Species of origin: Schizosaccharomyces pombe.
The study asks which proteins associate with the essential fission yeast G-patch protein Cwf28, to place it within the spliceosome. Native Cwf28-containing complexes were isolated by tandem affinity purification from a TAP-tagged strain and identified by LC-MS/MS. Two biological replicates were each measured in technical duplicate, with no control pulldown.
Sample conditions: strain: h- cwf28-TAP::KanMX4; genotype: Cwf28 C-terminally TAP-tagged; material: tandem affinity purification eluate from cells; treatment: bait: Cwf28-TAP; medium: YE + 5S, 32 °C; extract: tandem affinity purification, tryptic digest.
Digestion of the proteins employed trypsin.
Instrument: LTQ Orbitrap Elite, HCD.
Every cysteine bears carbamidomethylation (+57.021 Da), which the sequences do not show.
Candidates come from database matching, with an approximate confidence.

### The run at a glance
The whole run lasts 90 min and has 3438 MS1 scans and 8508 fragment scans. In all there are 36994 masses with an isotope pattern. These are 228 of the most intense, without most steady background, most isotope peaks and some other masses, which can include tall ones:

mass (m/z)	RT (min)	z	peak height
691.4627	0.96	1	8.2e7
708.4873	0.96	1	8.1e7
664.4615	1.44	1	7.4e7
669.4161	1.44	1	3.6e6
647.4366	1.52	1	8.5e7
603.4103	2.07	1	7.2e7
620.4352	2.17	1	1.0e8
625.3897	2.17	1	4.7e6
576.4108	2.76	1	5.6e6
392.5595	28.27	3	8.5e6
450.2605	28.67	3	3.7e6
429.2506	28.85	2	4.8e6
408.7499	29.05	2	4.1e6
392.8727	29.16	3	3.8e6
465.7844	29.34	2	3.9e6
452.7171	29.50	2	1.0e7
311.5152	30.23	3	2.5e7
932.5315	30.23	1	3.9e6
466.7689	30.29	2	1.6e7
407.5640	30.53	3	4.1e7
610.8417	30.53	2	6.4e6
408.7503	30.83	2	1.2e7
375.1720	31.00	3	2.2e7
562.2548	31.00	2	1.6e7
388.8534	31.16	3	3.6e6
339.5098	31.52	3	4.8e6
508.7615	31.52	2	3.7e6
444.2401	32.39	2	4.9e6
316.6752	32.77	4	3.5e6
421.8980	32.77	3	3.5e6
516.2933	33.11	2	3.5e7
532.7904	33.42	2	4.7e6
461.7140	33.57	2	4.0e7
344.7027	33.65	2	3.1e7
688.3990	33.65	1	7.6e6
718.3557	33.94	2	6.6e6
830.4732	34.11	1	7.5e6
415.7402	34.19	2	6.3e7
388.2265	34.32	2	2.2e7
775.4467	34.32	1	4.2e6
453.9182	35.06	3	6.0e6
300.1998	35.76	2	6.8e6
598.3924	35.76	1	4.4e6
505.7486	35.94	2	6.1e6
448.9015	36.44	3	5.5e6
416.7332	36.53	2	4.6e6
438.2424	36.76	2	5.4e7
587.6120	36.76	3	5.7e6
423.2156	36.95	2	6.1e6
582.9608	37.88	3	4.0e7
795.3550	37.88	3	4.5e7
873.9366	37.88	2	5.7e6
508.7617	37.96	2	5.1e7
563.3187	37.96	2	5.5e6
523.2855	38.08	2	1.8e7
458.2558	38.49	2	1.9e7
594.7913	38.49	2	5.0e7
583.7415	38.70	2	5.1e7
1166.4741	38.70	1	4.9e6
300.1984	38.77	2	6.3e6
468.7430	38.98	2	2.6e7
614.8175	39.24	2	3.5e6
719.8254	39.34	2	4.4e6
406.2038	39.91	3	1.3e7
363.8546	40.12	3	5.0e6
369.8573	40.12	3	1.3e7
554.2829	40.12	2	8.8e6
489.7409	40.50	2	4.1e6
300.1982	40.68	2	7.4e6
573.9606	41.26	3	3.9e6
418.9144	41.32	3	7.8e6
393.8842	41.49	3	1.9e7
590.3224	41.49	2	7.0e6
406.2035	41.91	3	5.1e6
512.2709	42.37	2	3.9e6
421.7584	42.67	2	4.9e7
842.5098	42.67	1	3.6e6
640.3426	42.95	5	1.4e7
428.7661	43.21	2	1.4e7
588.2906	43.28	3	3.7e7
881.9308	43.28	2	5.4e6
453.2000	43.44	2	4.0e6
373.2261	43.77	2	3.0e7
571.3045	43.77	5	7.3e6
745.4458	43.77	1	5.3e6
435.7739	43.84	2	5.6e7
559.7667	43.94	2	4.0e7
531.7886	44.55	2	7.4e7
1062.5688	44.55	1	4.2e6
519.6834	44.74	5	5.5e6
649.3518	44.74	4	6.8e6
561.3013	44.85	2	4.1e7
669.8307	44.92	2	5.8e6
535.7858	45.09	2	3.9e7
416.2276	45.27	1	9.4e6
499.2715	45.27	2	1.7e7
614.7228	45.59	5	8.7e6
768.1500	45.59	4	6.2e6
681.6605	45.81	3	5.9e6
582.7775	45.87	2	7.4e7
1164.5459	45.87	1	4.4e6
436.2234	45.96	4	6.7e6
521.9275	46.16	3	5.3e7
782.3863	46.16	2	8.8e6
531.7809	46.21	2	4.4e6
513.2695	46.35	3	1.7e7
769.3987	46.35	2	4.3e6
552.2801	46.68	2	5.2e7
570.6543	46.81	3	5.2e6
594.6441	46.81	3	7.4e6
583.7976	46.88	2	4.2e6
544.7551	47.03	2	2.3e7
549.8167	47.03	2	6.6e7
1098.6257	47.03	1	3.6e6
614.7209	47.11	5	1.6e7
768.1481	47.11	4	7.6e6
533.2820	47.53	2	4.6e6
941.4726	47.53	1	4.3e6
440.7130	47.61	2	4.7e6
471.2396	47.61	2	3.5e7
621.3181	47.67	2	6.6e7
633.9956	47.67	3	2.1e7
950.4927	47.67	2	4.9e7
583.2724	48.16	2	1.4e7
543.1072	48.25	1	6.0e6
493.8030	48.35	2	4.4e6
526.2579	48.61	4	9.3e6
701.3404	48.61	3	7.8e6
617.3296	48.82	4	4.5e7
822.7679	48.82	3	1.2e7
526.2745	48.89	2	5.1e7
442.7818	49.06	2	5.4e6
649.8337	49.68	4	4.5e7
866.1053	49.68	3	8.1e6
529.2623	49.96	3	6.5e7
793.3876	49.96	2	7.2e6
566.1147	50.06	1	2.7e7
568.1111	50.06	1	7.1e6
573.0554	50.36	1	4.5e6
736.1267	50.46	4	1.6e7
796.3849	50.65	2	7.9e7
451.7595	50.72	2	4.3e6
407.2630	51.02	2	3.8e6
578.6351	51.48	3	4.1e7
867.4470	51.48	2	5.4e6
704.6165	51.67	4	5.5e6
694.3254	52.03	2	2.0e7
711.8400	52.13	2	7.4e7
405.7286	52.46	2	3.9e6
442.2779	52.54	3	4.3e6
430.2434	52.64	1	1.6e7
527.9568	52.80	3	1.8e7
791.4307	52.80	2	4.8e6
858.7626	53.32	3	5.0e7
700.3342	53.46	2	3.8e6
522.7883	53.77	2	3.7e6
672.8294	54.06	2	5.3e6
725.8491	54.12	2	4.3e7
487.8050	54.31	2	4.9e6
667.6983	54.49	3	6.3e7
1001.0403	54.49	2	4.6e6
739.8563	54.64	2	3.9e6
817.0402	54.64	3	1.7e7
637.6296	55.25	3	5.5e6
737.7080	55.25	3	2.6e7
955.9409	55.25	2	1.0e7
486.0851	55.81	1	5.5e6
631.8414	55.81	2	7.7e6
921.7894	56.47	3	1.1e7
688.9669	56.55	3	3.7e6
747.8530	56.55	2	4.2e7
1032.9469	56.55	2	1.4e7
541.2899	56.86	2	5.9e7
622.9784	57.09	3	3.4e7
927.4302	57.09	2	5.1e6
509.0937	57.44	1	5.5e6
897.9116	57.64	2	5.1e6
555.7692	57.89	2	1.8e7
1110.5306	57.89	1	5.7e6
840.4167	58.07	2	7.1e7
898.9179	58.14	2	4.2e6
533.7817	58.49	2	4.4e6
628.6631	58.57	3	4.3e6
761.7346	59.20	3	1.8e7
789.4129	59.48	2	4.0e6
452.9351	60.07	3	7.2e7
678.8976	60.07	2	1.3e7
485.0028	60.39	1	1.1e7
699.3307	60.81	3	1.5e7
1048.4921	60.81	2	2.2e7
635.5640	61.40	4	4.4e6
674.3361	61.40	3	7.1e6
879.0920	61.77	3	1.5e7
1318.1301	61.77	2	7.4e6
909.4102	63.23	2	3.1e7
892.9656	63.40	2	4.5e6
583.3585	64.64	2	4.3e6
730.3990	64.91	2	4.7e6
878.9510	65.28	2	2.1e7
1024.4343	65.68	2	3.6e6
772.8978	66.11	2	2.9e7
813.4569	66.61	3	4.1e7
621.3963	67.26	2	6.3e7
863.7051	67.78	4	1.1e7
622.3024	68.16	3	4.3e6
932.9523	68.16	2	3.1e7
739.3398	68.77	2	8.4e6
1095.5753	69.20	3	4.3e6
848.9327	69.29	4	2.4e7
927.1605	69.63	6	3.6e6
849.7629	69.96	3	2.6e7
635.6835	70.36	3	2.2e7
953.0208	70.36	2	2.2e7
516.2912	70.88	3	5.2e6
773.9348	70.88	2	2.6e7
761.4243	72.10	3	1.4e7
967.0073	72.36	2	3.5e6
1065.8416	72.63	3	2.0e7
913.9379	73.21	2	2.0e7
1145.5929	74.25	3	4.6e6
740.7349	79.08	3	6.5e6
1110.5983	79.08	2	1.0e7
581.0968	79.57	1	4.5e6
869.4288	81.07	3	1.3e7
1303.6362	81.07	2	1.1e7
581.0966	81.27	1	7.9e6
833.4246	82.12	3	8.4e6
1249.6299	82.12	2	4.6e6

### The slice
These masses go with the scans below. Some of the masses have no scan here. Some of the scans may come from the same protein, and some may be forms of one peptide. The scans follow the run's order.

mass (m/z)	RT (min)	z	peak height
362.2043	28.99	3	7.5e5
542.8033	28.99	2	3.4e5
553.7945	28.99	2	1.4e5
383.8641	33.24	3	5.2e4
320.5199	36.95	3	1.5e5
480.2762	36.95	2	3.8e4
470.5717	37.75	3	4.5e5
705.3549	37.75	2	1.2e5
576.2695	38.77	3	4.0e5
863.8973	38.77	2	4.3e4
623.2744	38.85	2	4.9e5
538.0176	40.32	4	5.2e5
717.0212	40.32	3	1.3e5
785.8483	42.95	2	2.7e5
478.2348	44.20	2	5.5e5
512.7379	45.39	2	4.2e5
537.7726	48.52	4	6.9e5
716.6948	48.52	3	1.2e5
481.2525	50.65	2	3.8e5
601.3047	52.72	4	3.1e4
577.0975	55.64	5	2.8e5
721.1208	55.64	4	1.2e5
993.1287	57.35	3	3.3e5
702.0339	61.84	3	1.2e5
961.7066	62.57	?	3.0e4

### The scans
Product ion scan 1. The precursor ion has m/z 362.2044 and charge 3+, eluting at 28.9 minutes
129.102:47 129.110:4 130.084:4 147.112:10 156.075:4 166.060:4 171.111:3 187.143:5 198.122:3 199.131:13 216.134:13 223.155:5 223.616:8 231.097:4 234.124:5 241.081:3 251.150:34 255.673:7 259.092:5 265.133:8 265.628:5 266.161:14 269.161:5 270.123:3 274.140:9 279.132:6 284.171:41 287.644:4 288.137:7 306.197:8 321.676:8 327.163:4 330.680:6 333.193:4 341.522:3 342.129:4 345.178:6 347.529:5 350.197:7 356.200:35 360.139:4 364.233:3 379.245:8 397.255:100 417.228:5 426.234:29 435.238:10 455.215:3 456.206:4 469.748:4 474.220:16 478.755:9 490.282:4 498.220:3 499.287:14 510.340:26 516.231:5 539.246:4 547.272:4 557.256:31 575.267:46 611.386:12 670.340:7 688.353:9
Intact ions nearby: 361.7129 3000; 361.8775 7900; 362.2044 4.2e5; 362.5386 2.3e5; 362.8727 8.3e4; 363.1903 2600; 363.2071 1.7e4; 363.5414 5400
Interpreted peaks:
147.112: y1 +K
284.171: y2 +H
397.255: y3 +L
199.131: y3^2
510.340: y4 +I
255.673: y4^2
611.386: y5 +T
306.197: y5^2
435.238: y7^2 +EE
499.287: y8^2 +K
333.193: y8^3
216.134: b2 +SK
345.178: b3 +E
474.220: b4 +E
575.267: b5 +T
288.137: b5^2
688.353: b6 +I
469.748: b8^2 +LH
129.102: y1-H2O
130.084: y1-NH3
266.161: y2-H2O
379.245: y3-H2O
426.234: y7-H2O^2
490.282: y8-H2O^2
198.122: b2-H2O
327.163: b3-H2O
456.206: b4-H2O
557.256: b5-H2O
279.132: b5-H2O^2
670.340: b6-H2O
547.272: a5
356.200: p-H2O^3
223.155: LH-CO internal
231.097: ET internal
241.081: EE-H2O internal
251.150: LH internal
259.092: EE internal
342.129: EET-H2O internal
360.139: EET internal
364.233: ILH internal
Assignment: SKEETILHK, 99%
Protein: Pre-mRNA-processing factor 17 (prp17, O43071)

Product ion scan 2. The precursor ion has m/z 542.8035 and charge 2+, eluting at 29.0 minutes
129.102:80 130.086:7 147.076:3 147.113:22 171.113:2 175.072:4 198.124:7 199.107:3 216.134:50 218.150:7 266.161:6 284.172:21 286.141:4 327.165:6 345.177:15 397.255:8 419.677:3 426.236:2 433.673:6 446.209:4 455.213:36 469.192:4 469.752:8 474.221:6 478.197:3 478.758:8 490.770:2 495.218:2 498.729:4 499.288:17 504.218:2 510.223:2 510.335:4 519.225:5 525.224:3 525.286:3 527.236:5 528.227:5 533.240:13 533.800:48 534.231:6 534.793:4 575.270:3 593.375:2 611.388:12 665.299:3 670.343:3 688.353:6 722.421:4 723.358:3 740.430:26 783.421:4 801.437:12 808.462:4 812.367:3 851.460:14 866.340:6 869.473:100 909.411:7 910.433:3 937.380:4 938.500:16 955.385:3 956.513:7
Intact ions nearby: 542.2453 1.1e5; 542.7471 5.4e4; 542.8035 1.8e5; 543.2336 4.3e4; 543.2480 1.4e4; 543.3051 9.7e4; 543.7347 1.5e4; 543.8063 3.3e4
The same neutral mass as scan 1, at another charge and at about the same time. Shared peaks include that scan's b6, b8^2, y1, y2, y3, y4, y5 and y8^2.
Interpreted peaks:
147.113: y1 +K
284.172: y2 +H
397.255: y3 +L
510.335: y4 +I
611.388: y5 +T
740.430: y6 +E
869.473: y7 +E
499.288: y8^2 +K
216.134: b2 +SK
345.177: b3 +E
474.221: b4 +E
575.270: b5 +T
688.353: b6 +I
801.437: b7 +L
938.500: b8 +H
469.752: b8^2
129.102: y1-H2O
130.086: y1-NH3
266.161: y2-H2O
593.375: y5-H2O
722.421: y6-H2O
851.460: y7-H2O
426.236: y7-H2O^2
490.770: y8-NH3^2
198.124: b2-H2O
199.107: b2-NH3
327.165: b3-H2O
670.343: b6-H2O
783.421: b7-H2O
533.800: p-H2O^2
Assignment: SKEETILHK, 99%
Protein: Pre-mRNA-processing factor 17 (prp17, O43071)

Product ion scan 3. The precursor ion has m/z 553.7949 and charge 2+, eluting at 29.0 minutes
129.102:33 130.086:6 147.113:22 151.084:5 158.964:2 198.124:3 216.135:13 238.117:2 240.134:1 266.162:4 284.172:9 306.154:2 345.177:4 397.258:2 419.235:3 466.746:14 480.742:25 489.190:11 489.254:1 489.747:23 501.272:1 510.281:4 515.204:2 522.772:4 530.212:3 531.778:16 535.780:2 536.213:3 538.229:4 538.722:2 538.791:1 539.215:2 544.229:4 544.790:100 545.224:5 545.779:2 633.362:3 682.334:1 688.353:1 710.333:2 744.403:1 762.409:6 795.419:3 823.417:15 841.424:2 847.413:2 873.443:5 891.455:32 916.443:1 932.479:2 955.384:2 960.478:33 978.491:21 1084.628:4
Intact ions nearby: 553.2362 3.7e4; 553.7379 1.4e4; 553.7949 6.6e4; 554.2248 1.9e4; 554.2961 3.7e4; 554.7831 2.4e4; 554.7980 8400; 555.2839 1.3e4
Against scan 2, this peptide measures about 21.98 Da heavier. Recurring here: that scan's b2, b3, y1, y2 and y3. Shifted by that mass, divided by the ion's charge: scan 2's b6 to 710.333, b7 to 823.417, b8 to 960.478, b8^2 to 480.742, y6 to 762.409.
Interpreted peaks:
147.113: y1 +K
284.172: y2 +H
397.258: y3 +L
762.409: y6 +E(na)TI
891.455: y7 +E
510.281: y8^2 +K
216.135: b2 +SK
345.177: b3 +E
710.333: b6 +E(na)TI
823.417: b7 +L
960.478: b8 +H
480.742: b8^2
129.102: y1-H2O
130.086: y1-NH3
266.162: y2-H2O
744.403: y6-H2O
873.443: y7-H2O
501.272: y8-H2O^2
198.124: b2-H2O
682.334: a6
795.419: a7
932.479: a8
544.790: p-H2O^2
Assignment: SKEETILHK, carrying a sodium ion in place of a proton (+21.982 Da) at an undetermined site, 90%
Protein: Pre-mRNA-processing factor 17 (prp17, O43071)

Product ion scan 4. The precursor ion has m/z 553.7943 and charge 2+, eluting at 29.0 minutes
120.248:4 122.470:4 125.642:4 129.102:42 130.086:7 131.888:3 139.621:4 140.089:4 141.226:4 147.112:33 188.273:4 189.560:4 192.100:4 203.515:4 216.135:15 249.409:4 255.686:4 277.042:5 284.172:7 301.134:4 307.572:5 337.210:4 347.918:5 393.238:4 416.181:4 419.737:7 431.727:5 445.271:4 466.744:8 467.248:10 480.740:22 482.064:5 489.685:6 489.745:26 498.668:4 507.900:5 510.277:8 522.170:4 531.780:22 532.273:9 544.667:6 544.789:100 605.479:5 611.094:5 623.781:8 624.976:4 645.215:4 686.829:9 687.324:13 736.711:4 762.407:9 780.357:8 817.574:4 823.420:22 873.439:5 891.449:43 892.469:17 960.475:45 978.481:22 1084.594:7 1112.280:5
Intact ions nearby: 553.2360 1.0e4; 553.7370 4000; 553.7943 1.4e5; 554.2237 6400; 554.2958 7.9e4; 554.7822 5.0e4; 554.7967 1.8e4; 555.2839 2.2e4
The same precursor as scan 3 and at about the same time. Shared peaks include scan 3's b7, b8, b8^2, y1, y2, y6, y7 and y8^2.
Interpreted peaks:
147.112: y1 +K
284.172: y2 +H
762.407: y6
891.449: y7 +E
510.277: y8^2 +K
216.135: b2 +SK
823.420: b7
960.475: b8 +H
480.740: b8^2
129.102: y1-H2O
130.086: y1-NH3
873.439: y7-H2O
544.789: p-H2O^2
Assignment: SKEETILHK + a sodium ion in place of a proton (+21.982 Da) (site open), 90%
Protein: Pre-mRNA-processing factor 17 (prp17, O43071)

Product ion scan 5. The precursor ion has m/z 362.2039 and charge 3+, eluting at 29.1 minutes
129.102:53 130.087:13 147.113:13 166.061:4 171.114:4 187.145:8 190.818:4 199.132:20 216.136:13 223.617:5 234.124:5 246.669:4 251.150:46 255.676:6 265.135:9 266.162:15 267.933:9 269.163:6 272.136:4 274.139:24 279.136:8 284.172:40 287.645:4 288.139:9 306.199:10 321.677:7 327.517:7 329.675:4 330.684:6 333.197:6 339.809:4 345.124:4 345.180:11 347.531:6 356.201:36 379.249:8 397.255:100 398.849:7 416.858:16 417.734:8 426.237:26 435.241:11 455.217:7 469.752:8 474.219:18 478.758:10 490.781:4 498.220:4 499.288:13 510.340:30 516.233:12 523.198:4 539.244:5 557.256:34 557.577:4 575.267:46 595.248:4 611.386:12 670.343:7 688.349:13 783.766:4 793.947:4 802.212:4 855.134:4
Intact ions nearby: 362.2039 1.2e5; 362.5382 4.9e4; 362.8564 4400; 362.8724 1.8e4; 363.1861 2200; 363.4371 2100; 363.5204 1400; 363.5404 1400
The same precursor as scan 1 and at about the same time. The peaks in common include that scan's y3^2, y4, y4^2, y5, y5^2, y7^2, y8^2 and y8^3.
Interpreted peaks:
147.113: y1 +K
284.172: y2 +H
397.255: y3 +L
199.132: y3^2
510.340: y4 +I
255.676: y4^2
611.386: y5 +T
306.199: y5^2
435.241: y7^2 +EE
499.288: y8^2 +K
333.197: y8^3
216.136: b2 +SK
345.180: b3 +E
474.219: b4 +E
575.267: b5 +T
288.139: b5^2
688.349: b6 +I
469.752: b8^2 +LH
129.102: y1-H2O
130.087: y1-NH3
266.162: y2-H2O
379.249: y3-H2O
426.237: y7-H2O^2
490.781: y8-NH3^2
557.256: b5-H2O
279.136: b5-H2O^2
670.343: b6-H2O
356.201: p-H2O^3
251.150: LH internal
Assignment: SKEETILHK, 99%
Protein: Pre-mRNA-processing factor 17 (prp17, O43071)

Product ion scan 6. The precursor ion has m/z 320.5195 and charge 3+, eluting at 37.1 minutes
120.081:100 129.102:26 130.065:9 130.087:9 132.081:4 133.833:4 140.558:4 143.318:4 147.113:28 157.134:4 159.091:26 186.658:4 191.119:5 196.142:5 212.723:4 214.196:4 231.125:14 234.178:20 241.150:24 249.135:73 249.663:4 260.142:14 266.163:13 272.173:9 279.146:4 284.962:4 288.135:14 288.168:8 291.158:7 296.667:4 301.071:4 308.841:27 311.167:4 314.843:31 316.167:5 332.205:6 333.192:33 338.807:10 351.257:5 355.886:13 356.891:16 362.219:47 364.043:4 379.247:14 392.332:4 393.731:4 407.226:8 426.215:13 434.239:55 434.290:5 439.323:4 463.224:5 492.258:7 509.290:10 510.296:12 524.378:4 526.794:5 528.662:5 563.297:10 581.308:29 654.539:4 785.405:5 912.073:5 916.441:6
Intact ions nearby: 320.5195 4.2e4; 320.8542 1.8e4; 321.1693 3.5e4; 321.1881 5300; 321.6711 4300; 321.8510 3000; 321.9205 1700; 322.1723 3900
Interpreted peaks:
147.113: y1 +K
333.192: y2 +W
434.239: y3 +T
581.308: y4 +F
291.158: y4^2
266.163: b2 +KH
379.247: b3 +I
407.226: b6^2 +FTW
129.102: y1-H2O
130.087: y1-NH3
316.167: y2-NH3
563.297: y4-H2O
249.135: b2-NH3
362.219: b3-NH3
509.290: b4-NH3
314.843: p-NH3^3
260.142: TW-CO internal
288.135: TW internal
120.081: immonium F
159.091: immonium W
Assignment: KHIFTWK, 98%
Protein: Pre-mRNA-processing factor 17 (prp17, O43071)

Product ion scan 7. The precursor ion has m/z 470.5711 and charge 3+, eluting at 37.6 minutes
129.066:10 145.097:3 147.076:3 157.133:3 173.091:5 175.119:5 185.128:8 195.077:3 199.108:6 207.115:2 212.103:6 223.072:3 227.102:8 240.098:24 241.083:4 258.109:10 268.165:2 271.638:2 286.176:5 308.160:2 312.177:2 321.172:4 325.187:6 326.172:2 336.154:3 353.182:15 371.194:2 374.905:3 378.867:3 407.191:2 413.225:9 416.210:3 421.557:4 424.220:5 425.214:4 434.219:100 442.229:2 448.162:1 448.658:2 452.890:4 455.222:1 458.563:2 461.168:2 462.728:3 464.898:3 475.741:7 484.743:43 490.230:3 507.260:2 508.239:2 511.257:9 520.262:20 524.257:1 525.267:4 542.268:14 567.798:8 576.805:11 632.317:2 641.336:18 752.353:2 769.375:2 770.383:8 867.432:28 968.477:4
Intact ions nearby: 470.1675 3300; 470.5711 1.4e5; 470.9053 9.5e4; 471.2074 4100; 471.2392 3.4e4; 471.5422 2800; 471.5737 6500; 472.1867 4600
Interpreted peaks:
175.119: y1 +R
312.177: y2 +H
413.225: y3 +T
207.115: y3^2
542.268: y4 +E
271.638: y4^2
641.336: y5 +V
321.172: y5^2
770.383: y6 +E
867.432: y7 +P
434.219: y7^2
968.477: y8 +T
484.743: y8^2
520.262: y9^2 +A
576.805: y10^2 +L
258.109: b2 +EQ
371.194: b3 +L
442.229: b4 +A
769.375: b7 +TPE
524.257: y4-H2O
425.214: y7-H2O^2
475.741: y8-H2O^2
511.257: y9-H2O^2
567.798: y10-H2O^2
632.317: y11-NH3^2
240.098: b2-H2O
241.083: b2-NH3
353.182: b3-H2O
424.220: b4-H2O
525.267: b5-H2O
752.353: b7-NH3
464.898: p-NH3^3
145.097: AT-CO internal
157.133: LA-CO internal
173.091: AT internal
185.128: LA internal
199.108: TP internal
227.102: PE internal
268.165: LAT-H2O internal
286.176: LAT internal
308.160: PEV-H2O internal
326.172: PEV internal
Assignment: EQLATPEVETHR, 99%
Protein: Pre-mRNA-processing factor 17 (prp17, O43071)

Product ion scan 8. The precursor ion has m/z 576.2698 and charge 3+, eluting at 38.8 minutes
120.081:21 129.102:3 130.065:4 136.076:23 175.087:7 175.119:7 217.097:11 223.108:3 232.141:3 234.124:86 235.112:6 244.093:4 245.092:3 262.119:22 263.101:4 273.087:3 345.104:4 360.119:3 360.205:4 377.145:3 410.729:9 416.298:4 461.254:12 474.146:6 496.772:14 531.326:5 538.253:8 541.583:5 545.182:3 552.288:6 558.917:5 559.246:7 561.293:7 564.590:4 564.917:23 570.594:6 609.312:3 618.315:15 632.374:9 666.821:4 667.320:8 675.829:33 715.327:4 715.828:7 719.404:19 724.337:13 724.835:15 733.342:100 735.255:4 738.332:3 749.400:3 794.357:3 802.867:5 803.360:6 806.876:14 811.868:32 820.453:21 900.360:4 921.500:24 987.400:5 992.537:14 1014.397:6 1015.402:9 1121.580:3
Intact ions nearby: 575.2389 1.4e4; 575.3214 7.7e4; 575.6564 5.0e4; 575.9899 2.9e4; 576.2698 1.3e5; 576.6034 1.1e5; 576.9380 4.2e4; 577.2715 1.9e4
Interpreted peaks:
175.119: y1 +R
416.298: y3 +LK
531.326: y4 +D
632.374: y5 +T
719.404: y6 +S
360.205: y6^2
820.453: y7 +T
410.729: y7^2
921.500: y8 +T
461.254: y8^2
992.537: y9 +A
496.772: y9^2
1121.580: y10 +E
561.293: y10^2
618.315: y11^2 +N
675.829: y12^2 +D
733.342: y13^2 +D
806.876: y14^2 +F
538.253: y14^3
262.119: b2 +NF
377.145: b3 +D
735.255: b6 +DNE
552.288: y10-H2O^2
609.312: y11-H2O^2
666.821: y12-H2O^2
667.320: y12-NH3^2
724.337: y13-H2O^2
724.835: y13-NH3^2
245.092: b2-NH3
360.119: b3-NH3
234.124: a2
570.594: p-NH3^3
244.093: NE internal
263.101: FD internal
345.104: DDN internal
474.146: DDNE internal
120.081: immonium F
Assignment: NFDDNEATTSTDLKR, 99%
Protein: Pre-mRNA-processing factor 17 (prp17, O43071)

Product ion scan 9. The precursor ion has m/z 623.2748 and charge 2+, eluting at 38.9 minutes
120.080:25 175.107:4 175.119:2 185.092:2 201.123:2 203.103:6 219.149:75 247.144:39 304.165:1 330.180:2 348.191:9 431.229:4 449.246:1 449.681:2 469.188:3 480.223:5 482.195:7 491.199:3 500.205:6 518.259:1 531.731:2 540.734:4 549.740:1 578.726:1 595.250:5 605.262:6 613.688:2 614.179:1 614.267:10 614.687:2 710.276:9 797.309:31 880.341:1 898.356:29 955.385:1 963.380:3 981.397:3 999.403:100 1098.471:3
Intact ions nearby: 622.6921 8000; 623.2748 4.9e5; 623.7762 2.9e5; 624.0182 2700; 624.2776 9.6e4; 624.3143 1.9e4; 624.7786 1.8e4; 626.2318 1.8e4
Interpreted peaks:
175.119: y1 +R
480.223: y4 +SSM
595.250: y5 +D
710.276: y6 +D
797.309: y7 +S
898.356: y8 +T
449.681: y8^2
999.403: y9 +T
500.205: y9^2
1098.471: y10 +V
549.740: y10^2
247.144: b2 +FV
348.191: b3 +T
880.341: y8-H2O
981.397: y9-H2O
491.199: y9-H2O^2
540.734: y10-H2O^2
330.180: b3-H2O
431.229: b4-H2O
518.259: b5-H2O
219.149: a2
614.267: p-H2O^2
175.107: TT-CO internal
185.092: TT-H2O internal
201.123: VT internal
203.103: TT internal
120.080: immonium F
Assignment: FVTTSDDSSMR, 99%
Protein: Pre-mRNA-processing factor 17 (prp17, O43071)

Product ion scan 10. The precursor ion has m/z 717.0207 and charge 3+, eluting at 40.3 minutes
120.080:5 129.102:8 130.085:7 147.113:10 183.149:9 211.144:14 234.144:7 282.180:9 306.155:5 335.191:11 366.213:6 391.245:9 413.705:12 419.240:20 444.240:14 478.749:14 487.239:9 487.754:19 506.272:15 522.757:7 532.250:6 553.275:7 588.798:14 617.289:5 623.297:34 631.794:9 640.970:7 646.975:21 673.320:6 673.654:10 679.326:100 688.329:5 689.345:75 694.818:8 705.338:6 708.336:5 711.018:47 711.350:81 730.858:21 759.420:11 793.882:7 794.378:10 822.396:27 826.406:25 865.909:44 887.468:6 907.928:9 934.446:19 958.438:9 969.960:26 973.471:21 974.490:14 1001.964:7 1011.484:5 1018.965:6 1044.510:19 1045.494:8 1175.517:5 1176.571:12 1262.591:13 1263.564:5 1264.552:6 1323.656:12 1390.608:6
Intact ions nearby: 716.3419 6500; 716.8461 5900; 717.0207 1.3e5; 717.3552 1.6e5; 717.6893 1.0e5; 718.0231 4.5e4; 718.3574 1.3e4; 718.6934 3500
Interpreted peaks:
147.113: y1 +K
234.144: y2 +S
335.191: y3 +T
689.345: y6 +PQE
826.406: y7 +H
413.705: y7^2
973.471: y8 +F
487.239: y8^2
1044.510: y9 +A
522.757: y9^2
1262.591: y11 +SM
631.794: y11^2
793.882: y14^2 +PVQ
822.396: y15^2 +G
865.909: y16^2 +S
934.446: y17^2 +H
623.297: y17^3
969.960: y18^2 +A
646.975: y18^3
679.326: y19^3 +P
211.144: b2 +LP
282.180: b3 +A
419.240: b4 +H
506.272: b5 +S
759.420: b8 +GPV
887.468: b9 +Q
444.240: b9^2
974.490: b10 +S
487.754: b10^2
553.275: b11^2 +M
1176.571: b12 +A
588.798: b12^2
1323.656: b13 +F
730.858: b14^2 +H
907.928: b17^2 +PQE
1001.964: b19^2 +TS
129.102: y1-H2O
130.085: y1-NH3
478.749: b10-H2O^2
183.149: a2
391.245: a4
711.018: p-H2O^3
711.350: p-NH3^3
306.155: PAH internal
120.080: immonium F
794.378: y14^2 isotope
Assignment: LPAHSGPVQSMAFHPQETSK, 98%
Protein: Pre-mRNA-processing factor 17 (prp17, O43071)

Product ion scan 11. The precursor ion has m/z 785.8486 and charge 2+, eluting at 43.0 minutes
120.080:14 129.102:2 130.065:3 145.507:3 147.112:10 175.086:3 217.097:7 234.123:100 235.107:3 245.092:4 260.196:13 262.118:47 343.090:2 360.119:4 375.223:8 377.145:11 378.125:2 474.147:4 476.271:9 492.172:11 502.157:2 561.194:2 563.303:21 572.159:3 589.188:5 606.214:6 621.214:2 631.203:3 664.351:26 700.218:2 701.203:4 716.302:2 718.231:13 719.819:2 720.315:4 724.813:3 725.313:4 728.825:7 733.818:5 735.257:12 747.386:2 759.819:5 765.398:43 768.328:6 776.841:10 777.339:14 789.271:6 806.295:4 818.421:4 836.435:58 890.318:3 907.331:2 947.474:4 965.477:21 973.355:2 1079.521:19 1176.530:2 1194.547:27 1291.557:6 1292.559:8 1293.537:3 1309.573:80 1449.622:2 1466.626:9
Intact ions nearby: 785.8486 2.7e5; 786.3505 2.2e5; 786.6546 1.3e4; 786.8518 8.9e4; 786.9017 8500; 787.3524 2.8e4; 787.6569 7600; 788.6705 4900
Against scan 8, the neutral mass is about 156.10 Da lighter. Recurring here: scan 8's b2, b3 and b6. Moved by the same mass: scan 8's y3 to 260.196 (y2 here), y4 to 375.223 (y3 here), y5 to 476.271 (y4 here), y6 to 563.303 (y5 here), y7 to 664.351 (y6 here).
Interpreted peaks:
147.112: y1 +K
260.196: y2 +L
375.223: y3 +D
476.271: y4 +T
563.303: y5 +S
664.351: y6 +T
765.398: y7 +T
836.435: y8 +A
965.477: y9 +E
1079.521: y10 +N
1194.547: y11 +D
1309.573: y12 +D
728.825: y13^2 +F
262.118: b2 +NF
377.145: b3 +D
492.172: b4 +D
606.214: b5 +N
735.257: b6 +E
806.295: b7 +A
129.102: y1-H2O
747.386: y7-H2O
818.421: y8-H2O
947.474: y9-H2O
1176.530: y11-H2O
1291.557: y12-H2O
719.819: y13-H2O^2
720.315: y13-NH3^2
245.092: b2-NH3
360.119: b3-NH3
589.188: b5-NH3
718.231: b6-NH3
789.271: b7-NH3
890.318: b8-NH3
234.123: a2
776.841: p-H2O^2
777.339: p-NH3^2
474.147: DDNE internal
120.080: immonium F
1292.559: y12-H2O isotope
Assignment: NFDDNEATTSTDLK, 99%
Protein: Pre-mRNA-processing factor 17 (prp17, O43071)

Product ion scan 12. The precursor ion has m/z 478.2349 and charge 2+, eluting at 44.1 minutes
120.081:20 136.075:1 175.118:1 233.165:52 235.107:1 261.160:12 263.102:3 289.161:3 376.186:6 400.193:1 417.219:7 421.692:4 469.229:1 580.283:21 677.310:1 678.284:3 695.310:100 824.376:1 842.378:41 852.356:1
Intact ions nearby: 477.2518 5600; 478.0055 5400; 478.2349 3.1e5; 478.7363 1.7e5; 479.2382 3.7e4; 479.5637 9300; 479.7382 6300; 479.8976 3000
Interpreted peaks:
175.118: y1 +R
289.161: y2 +N
417.219: y3 +Q
580.283: y4 +Y
695.310: y5 +D
842.378: y6 +F
421.692: y6^2
261.160: b2 +LF
376.186: b3 +D
400.193: y3-NH3
678.284: y5-NH3
233.165: a2
469.229: p-H2O^2
235.107: FD-CO internal
263.102: FD internal
120.081: immonium F
136.075: immonium Y
Assignment: LFDYQNR, 99%
Protein: Pre-mRNA-processing factor 17 (prp17, O43071)

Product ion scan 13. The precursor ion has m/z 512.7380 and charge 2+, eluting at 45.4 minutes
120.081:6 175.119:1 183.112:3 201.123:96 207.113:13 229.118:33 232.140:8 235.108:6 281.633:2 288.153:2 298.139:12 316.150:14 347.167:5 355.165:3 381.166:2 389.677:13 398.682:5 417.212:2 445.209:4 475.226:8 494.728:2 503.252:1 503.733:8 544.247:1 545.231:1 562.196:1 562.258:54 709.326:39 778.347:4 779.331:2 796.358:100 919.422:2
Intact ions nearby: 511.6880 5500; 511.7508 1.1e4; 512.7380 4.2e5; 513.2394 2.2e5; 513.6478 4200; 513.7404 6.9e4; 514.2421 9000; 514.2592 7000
Interpreted peaks:
175.119: y1 +R
232.140: y2 +G
347.167: y3 +D
475.226: y4 +Q
562.258: y5 +S
281.633: y5^2
709.326: y6 +F
355.165: y6^2
796.358: y7 +S
398.682: y7^2
229.118: b2 +DL
316.150: b3 +S
544.247: y5-H2O
545.231: y5-NH3
778.347: y7-H2O
779.331: y7-NH3
389.677: y7-H2O^2
298.139: b3-H2O
445.209: b4-H2O
201.123: a2
288.153: a3
503.733: p-H2O^2
207.113: SF-CO internal
235.108: SF internal
120.081: immonium F
Assignment: DLSFSQDGR, 99%
Protein: Pre-mRNA-processing factor 17 (prp17, O43071)

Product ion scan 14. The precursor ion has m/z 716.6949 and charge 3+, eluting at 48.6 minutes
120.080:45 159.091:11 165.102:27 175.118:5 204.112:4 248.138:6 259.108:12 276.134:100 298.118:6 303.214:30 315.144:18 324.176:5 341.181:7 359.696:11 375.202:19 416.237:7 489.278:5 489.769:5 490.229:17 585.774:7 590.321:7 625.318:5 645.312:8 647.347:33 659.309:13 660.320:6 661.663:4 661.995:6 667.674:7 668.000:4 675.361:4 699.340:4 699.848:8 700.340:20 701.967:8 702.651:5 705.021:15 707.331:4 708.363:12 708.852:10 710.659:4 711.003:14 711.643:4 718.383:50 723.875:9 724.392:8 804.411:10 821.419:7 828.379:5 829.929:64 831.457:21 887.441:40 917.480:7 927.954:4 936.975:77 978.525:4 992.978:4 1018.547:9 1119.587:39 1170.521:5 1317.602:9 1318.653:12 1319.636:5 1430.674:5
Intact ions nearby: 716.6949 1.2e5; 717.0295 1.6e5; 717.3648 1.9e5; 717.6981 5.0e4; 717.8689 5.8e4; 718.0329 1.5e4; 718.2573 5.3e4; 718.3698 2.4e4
Interpreted peaks:
175.118: y1 +R
303.214: y2 +K
489.278: y4 +AD
590.321: y5 +T
647.347: y6 +G
324.176: y6^2
718.383: y7 +A
359.696: y7^2
416.237: y8^2 +L
978.525: y9 +F
489.769: y9^2
829.929: y15^2
887.441: y16^2 +D
936.975: y17^2 +V
667.674: y18^3 +Q
276.134: b2 +FQ
375.202: b3 +V
490.229: b4 +D
585.774: b10^2
1317.602: b11 +F
659.309: b11^2
821.419: y15-NH3^2
259.108: b2-NH3
707.331: b12-NH3^2
248.138: a2
341.181: PDK internal
120.080: immonium F
Assignment: FQVDPDKPNEFLAGTADKR, 99%
Protein: Pre-mRNA-processing factor 17 (prp17, O43071)

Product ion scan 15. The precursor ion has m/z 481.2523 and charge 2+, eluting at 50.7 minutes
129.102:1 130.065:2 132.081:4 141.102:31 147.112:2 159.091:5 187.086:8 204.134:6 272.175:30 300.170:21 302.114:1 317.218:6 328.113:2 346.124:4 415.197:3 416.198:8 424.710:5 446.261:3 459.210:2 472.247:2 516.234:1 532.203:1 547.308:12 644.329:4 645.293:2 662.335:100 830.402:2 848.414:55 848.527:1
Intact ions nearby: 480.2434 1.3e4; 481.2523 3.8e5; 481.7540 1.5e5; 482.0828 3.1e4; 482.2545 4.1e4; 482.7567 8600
Interpreted peaks:
147.112: y1 +K
204.134: y2 +G
317.218: y3 +L
446.261: y4 +E
547.308: y5 +T
662.335: y6 +D
848.414: y7 +W
424.710: y7^2
300.170: b2 +LW
415.197: b3 +D
645.293: b5 +TE
129.102: y1-H2O
644.329: y6-H2O
830.402: y7-H2O
416.198: y7-NH3^2
272.175: a2
472.247: p-H2O^2
302.114: WD internal
328.113: DTE-H2O internal
346.124: DTE internal
459.210: DTEL internal
532.203: WDTE internal
159.091: immonium W
Assignment: LWDTELGK, 99%
Protein: Pre-mRNA-processing factor 17 (prp17, O43071)

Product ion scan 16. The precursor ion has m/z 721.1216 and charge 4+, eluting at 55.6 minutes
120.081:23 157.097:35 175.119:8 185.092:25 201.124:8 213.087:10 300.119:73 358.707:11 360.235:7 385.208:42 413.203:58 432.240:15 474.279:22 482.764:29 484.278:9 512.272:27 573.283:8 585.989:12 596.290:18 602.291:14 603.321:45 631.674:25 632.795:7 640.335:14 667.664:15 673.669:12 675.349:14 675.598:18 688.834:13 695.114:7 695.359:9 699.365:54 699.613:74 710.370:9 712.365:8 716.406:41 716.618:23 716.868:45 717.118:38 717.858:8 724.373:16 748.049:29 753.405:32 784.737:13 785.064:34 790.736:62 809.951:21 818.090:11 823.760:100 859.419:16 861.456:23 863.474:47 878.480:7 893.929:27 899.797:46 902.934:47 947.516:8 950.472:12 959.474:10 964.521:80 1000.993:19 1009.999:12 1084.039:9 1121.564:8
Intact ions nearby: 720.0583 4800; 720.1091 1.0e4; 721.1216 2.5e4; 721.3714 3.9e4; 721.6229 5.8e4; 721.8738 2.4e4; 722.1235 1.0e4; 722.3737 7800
Interpreted peaks:
175.119: y1 +R
360.235: y3 +GK
474.279: y4 +N
603.321: y5 +E
716.406: y6 +L
358.707: y6^2
863.474: y7 +F
432.240: y7^2
964.521: y8 +T
482.764: y8^2
753.405: y14^2
809.951: y15^2 +L
878.480: y16^2 +H
585.989: y16^3
631.674: y17^3 +H
724.373: y19^3 +YD
1121.564: y20^2 +A
748.049: y20^3
790.736: y21^3 +Q
823.760: y22^3 +V
861.456: y23^3 +I
899.797: y24^3 +D
699.365: y25^4 +P
185.092: b2 +SP
300.119: b3 +D
413.203: b4 +I
512.272: b5 +V
640.335: b6 +Q
688.834: b12^2
859.419: b16^2
573.283: b16^3
902.934: b17^2 +S
602.291: b17^3
959.474: b18^2 +I
1009.999: b19^2 +T
673.669: b19^3
893.929: b17-H2O^2
950.472: b18-H2O^2
1000.993: b19-H2O^2
157.097: a2
385.208: a4
484.278: a5
716.618: p-H2O^4
716.868: p-NH3^4
201.124: SI internal
213.087: PD internal
120.081: immonium F
699.613: y25^4 isotope
717.118: p-NH3^4 isotope
Assignment: SPDIVQAYDHHLGGINSITFLENGKR, 99%
Protein: Pre-mRNA-processing factor 17 (prp17, O43071)

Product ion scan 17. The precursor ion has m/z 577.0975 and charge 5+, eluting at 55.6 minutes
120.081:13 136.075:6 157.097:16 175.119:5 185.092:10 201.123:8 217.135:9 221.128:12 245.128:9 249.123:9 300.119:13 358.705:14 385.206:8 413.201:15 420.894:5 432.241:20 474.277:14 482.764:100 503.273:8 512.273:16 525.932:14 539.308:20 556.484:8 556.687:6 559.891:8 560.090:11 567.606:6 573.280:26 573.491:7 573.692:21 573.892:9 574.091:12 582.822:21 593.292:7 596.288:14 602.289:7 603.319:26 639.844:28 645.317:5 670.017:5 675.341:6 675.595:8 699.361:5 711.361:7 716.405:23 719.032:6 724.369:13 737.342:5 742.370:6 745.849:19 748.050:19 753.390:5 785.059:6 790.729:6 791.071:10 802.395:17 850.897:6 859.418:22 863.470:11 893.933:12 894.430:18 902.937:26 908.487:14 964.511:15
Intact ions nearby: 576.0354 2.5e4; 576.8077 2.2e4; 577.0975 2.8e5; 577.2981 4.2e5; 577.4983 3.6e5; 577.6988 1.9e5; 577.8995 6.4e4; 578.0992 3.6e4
The same neutral mass as scan 16, in a different charge state and at about the same time. Recurring here: that scan's y6^2, y7, y7^2, y8, y8^2, y19^3, y20^3 and y21^3.
Interpreted peaks:
175.119: y1 +R
474.277: y4 +NGK
603.319: y5 +E
716.405: y6 +L
358.705: y6^2
863.470: y7 +F
432.241: y7^2
964.511: y8 +T
482.764: y8^2
539.308: y9^2 +I
582.822: y10^2 +S
639.844: y11^2 +N
670.017: y18^3
724.369: y19^3 +Y
748.050: y20^3 +A
790.729: y21^3 +Q
185.092: b2 +SP
300.119: b3 +D
413.201: b4 +I
512.273: b5 +V
711.361: b7 +QA
745.849: b14^2
802.395: b15^2 +I
859.418: b16^2 +N
573.280: b16^3
902.937: b17^2 +S
602.289: b17^3
737.342: b14-NH3^2
850.897: b16-NH3^2
893.933: b17-H2O^2
157.097: a2
385.206: a4
573.491: p-H2O^5
573.692: p-NH3^5
201.123: SI internal
221.128: TF-CO internal
249.123: TF internal
120.081: immonium F
136.075: immonium Y
573.892: p-NH3^5 isotope
574.091: p-NH3^5 2nd isotope
894.430: b17-H2O^2 isotope
Assignment: SPDIVQAYDHHLGGINSITFLENGKR, 99%
Protein: Pre-mRNA-processing factor 17 (prp17, O43071)

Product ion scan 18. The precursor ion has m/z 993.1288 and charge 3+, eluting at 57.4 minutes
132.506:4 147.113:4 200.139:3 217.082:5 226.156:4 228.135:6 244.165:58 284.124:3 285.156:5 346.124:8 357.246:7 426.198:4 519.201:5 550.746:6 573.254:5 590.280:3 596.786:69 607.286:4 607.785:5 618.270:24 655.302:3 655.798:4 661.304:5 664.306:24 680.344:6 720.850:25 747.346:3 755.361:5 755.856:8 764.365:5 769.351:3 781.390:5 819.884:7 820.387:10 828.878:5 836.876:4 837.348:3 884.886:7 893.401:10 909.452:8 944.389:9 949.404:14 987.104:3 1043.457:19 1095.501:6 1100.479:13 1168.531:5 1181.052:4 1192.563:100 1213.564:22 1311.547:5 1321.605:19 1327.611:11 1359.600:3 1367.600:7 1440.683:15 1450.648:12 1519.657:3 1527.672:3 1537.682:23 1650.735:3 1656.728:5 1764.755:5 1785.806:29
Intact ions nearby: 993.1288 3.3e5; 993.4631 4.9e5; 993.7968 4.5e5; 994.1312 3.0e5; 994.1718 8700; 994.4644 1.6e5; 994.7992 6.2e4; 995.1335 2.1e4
Interpreted peaks:
147.113: y1 +K
244.165: y2 +P
357.246: y3 +I
680.344: y5 +CY
781.390: y6 +T
909.452: y7 +Q
1095.501: y9 +GE
1192.563: y10 +P
596.786: y10^2
1321.605: y11 +E
661.304: y11^2
1450.648: y12 +E
1537.682: y13 +S
769.351: y13^2
519.201: b4
618.270: b5 +V
944.389: b8 +PND
1043.457: b9 +V
1100.479: b10 +G
550.746: b10^2
1213.564: b11 +I
607.286: b11^2
1327.611: b12 +N
664.306: b12^2
1440.683: b13 +L
720.850: b13^2
764.365: b14^2 +S
828.878: b15^2 +E
1785.806: b16 +E
893.401: b16^2
1367.600: b24^2
226.156: y2-H2O
1519.657: y13-H2O
655.302: b12-H2O^2
655.798: b12-NH3^2
755.361: b14-H2O^2
755.856: b14-NH3^2
819.884: b15-H2O^2
884.886: b16-NH3^2
200.139: IN-CO internal
217.082: SE internal
228.135: IN internal
284.124: EPG internal
285.156: GIN internal
346.124: SEE internal
426.198: VPND internal
607.785: b11^2 isotope
820.387: b15-H2O^2 isotope
Assignment: SYMHVPNDVGINLSEEPGEQTCYIPK, 99%
Protein: Pre-mRNA-processing factor 17 (prp17, O43071)

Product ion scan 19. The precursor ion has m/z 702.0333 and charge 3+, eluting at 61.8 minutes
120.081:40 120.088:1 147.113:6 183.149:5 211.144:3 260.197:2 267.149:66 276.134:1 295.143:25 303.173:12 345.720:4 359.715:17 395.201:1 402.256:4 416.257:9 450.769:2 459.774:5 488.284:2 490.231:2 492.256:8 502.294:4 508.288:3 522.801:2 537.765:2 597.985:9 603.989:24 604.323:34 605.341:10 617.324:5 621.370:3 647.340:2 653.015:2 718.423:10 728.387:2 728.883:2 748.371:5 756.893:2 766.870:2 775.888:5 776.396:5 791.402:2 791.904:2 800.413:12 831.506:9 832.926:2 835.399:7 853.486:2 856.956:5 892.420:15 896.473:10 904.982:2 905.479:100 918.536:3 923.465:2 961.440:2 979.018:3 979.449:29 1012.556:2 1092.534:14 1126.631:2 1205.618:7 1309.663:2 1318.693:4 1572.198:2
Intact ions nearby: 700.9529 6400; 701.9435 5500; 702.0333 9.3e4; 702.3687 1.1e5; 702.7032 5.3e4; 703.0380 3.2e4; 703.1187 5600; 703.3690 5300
Interpreted peaks:
147.113: y1 +K
260.197: y2 +I
502.294: y4 +NQ
617.324: y5 +D
748.371: y6 +M
835.399: y7 +S
892.420: y8 +G
979.449: y9 +S
490.231: y9^2
1092.534: y10 +L
1205.618: y11 +L
1318.693: y12 +L
728.387: y13^2 +H
756.893: y14^2 +G
800.413: y15^2 +S
856.956: y16^2 +I
905.479: y17^2 +P
603.989: y17^3
979.018: y18^2 +F
653.015: y18^3
295.143: b2 +FF
1012.556: b9
961.440: y9-H2O
537.765: y10-H2O^2
791.402: y15-H2O^2
791.904: y15-NH3^2
896.473: y17-H2O^2
267.149: a2
183.149: PI-CO internal
211.144: PI internal
395.201: ISGH internal
492.256: PISGH internal
605.341: PISGHL internal
120.081: immonium F
604.323: y17^3 isotope
728.883: y13^2 isotope
Assignment: FFPISGHLLLSGSMDNQIK, 99%
Protein: Pre-mRNA-processing factor 17 (prp17, O43071)

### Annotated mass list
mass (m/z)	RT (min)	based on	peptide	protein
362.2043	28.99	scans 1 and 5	SKEETILHK	prp17
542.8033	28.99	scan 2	SKEETILHK	prp17
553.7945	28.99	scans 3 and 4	SKEETILHK, carrying a sodium ion in place of a proton (+21.982 Da) at an undetermined site	prp17
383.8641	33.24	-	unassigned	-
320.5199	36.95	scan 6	KHIFTWK	prp17
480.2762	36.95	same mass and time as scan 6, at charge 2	KHIFTWK	prp17
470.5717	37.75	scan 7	EQLATPEVETHR	prp17
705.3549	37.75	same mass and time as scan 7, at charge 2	EQLATPEVETHR	prp17
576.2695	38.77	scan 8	NFDDNEATTSTDLKR	prp17
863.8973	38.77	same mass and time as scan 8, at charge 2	NFDDNEATTSTDLKR	prp17
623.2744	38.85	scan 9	FVTTSDDSSMR	prp17
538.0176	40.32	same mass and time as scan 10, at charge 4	LPAHSGPVQSMAFHPQETSK	prp17
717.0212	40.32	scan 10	LPAHSGPVQSMAFHPQETSK	prp17
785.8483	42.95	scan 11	NFDDNEATTSTDLK	prp17
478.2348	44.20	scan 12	LFDYQNR	prp17
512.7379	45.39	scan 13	DLSFSQDGR	prp17
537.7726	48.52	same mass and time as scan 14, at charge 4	FQVDPDKPNEFLAGTADKR	prp17
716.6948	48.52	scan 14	FQVDPDKPNEFLAGTADKR	prp17
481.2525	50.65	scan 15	LWDTELGK	prp17
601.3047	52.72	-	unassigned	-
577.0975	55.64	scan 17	SPDIVQAYDHHLGGINSITFLENGKR	prp17
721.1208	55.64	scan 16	SPDIVQAYDHHLGGINSITFLENGKR	prp17
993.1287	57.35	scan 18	SYMHVPNDVGINLSEEPGEQTCYIPK	prp17
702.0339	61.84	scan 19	FFPISGHLLLSGSMDNQIK	prp17
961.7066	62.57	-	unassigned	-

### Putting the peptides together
- Scans 1, 2, 3, 4, 5, 6, 7, 8, 9, 10, 11, 12, 13, 14, 15, 16, 17, 18 and 19: 14 peptides of Pre-mRNA-processing factor 17 (prp17, O43071). These scans cover residues 115-129, 201-221, 224-263, 274-292, 315-323, 336-343, 359-377, 385-421 and 524-543 of its 558 residues.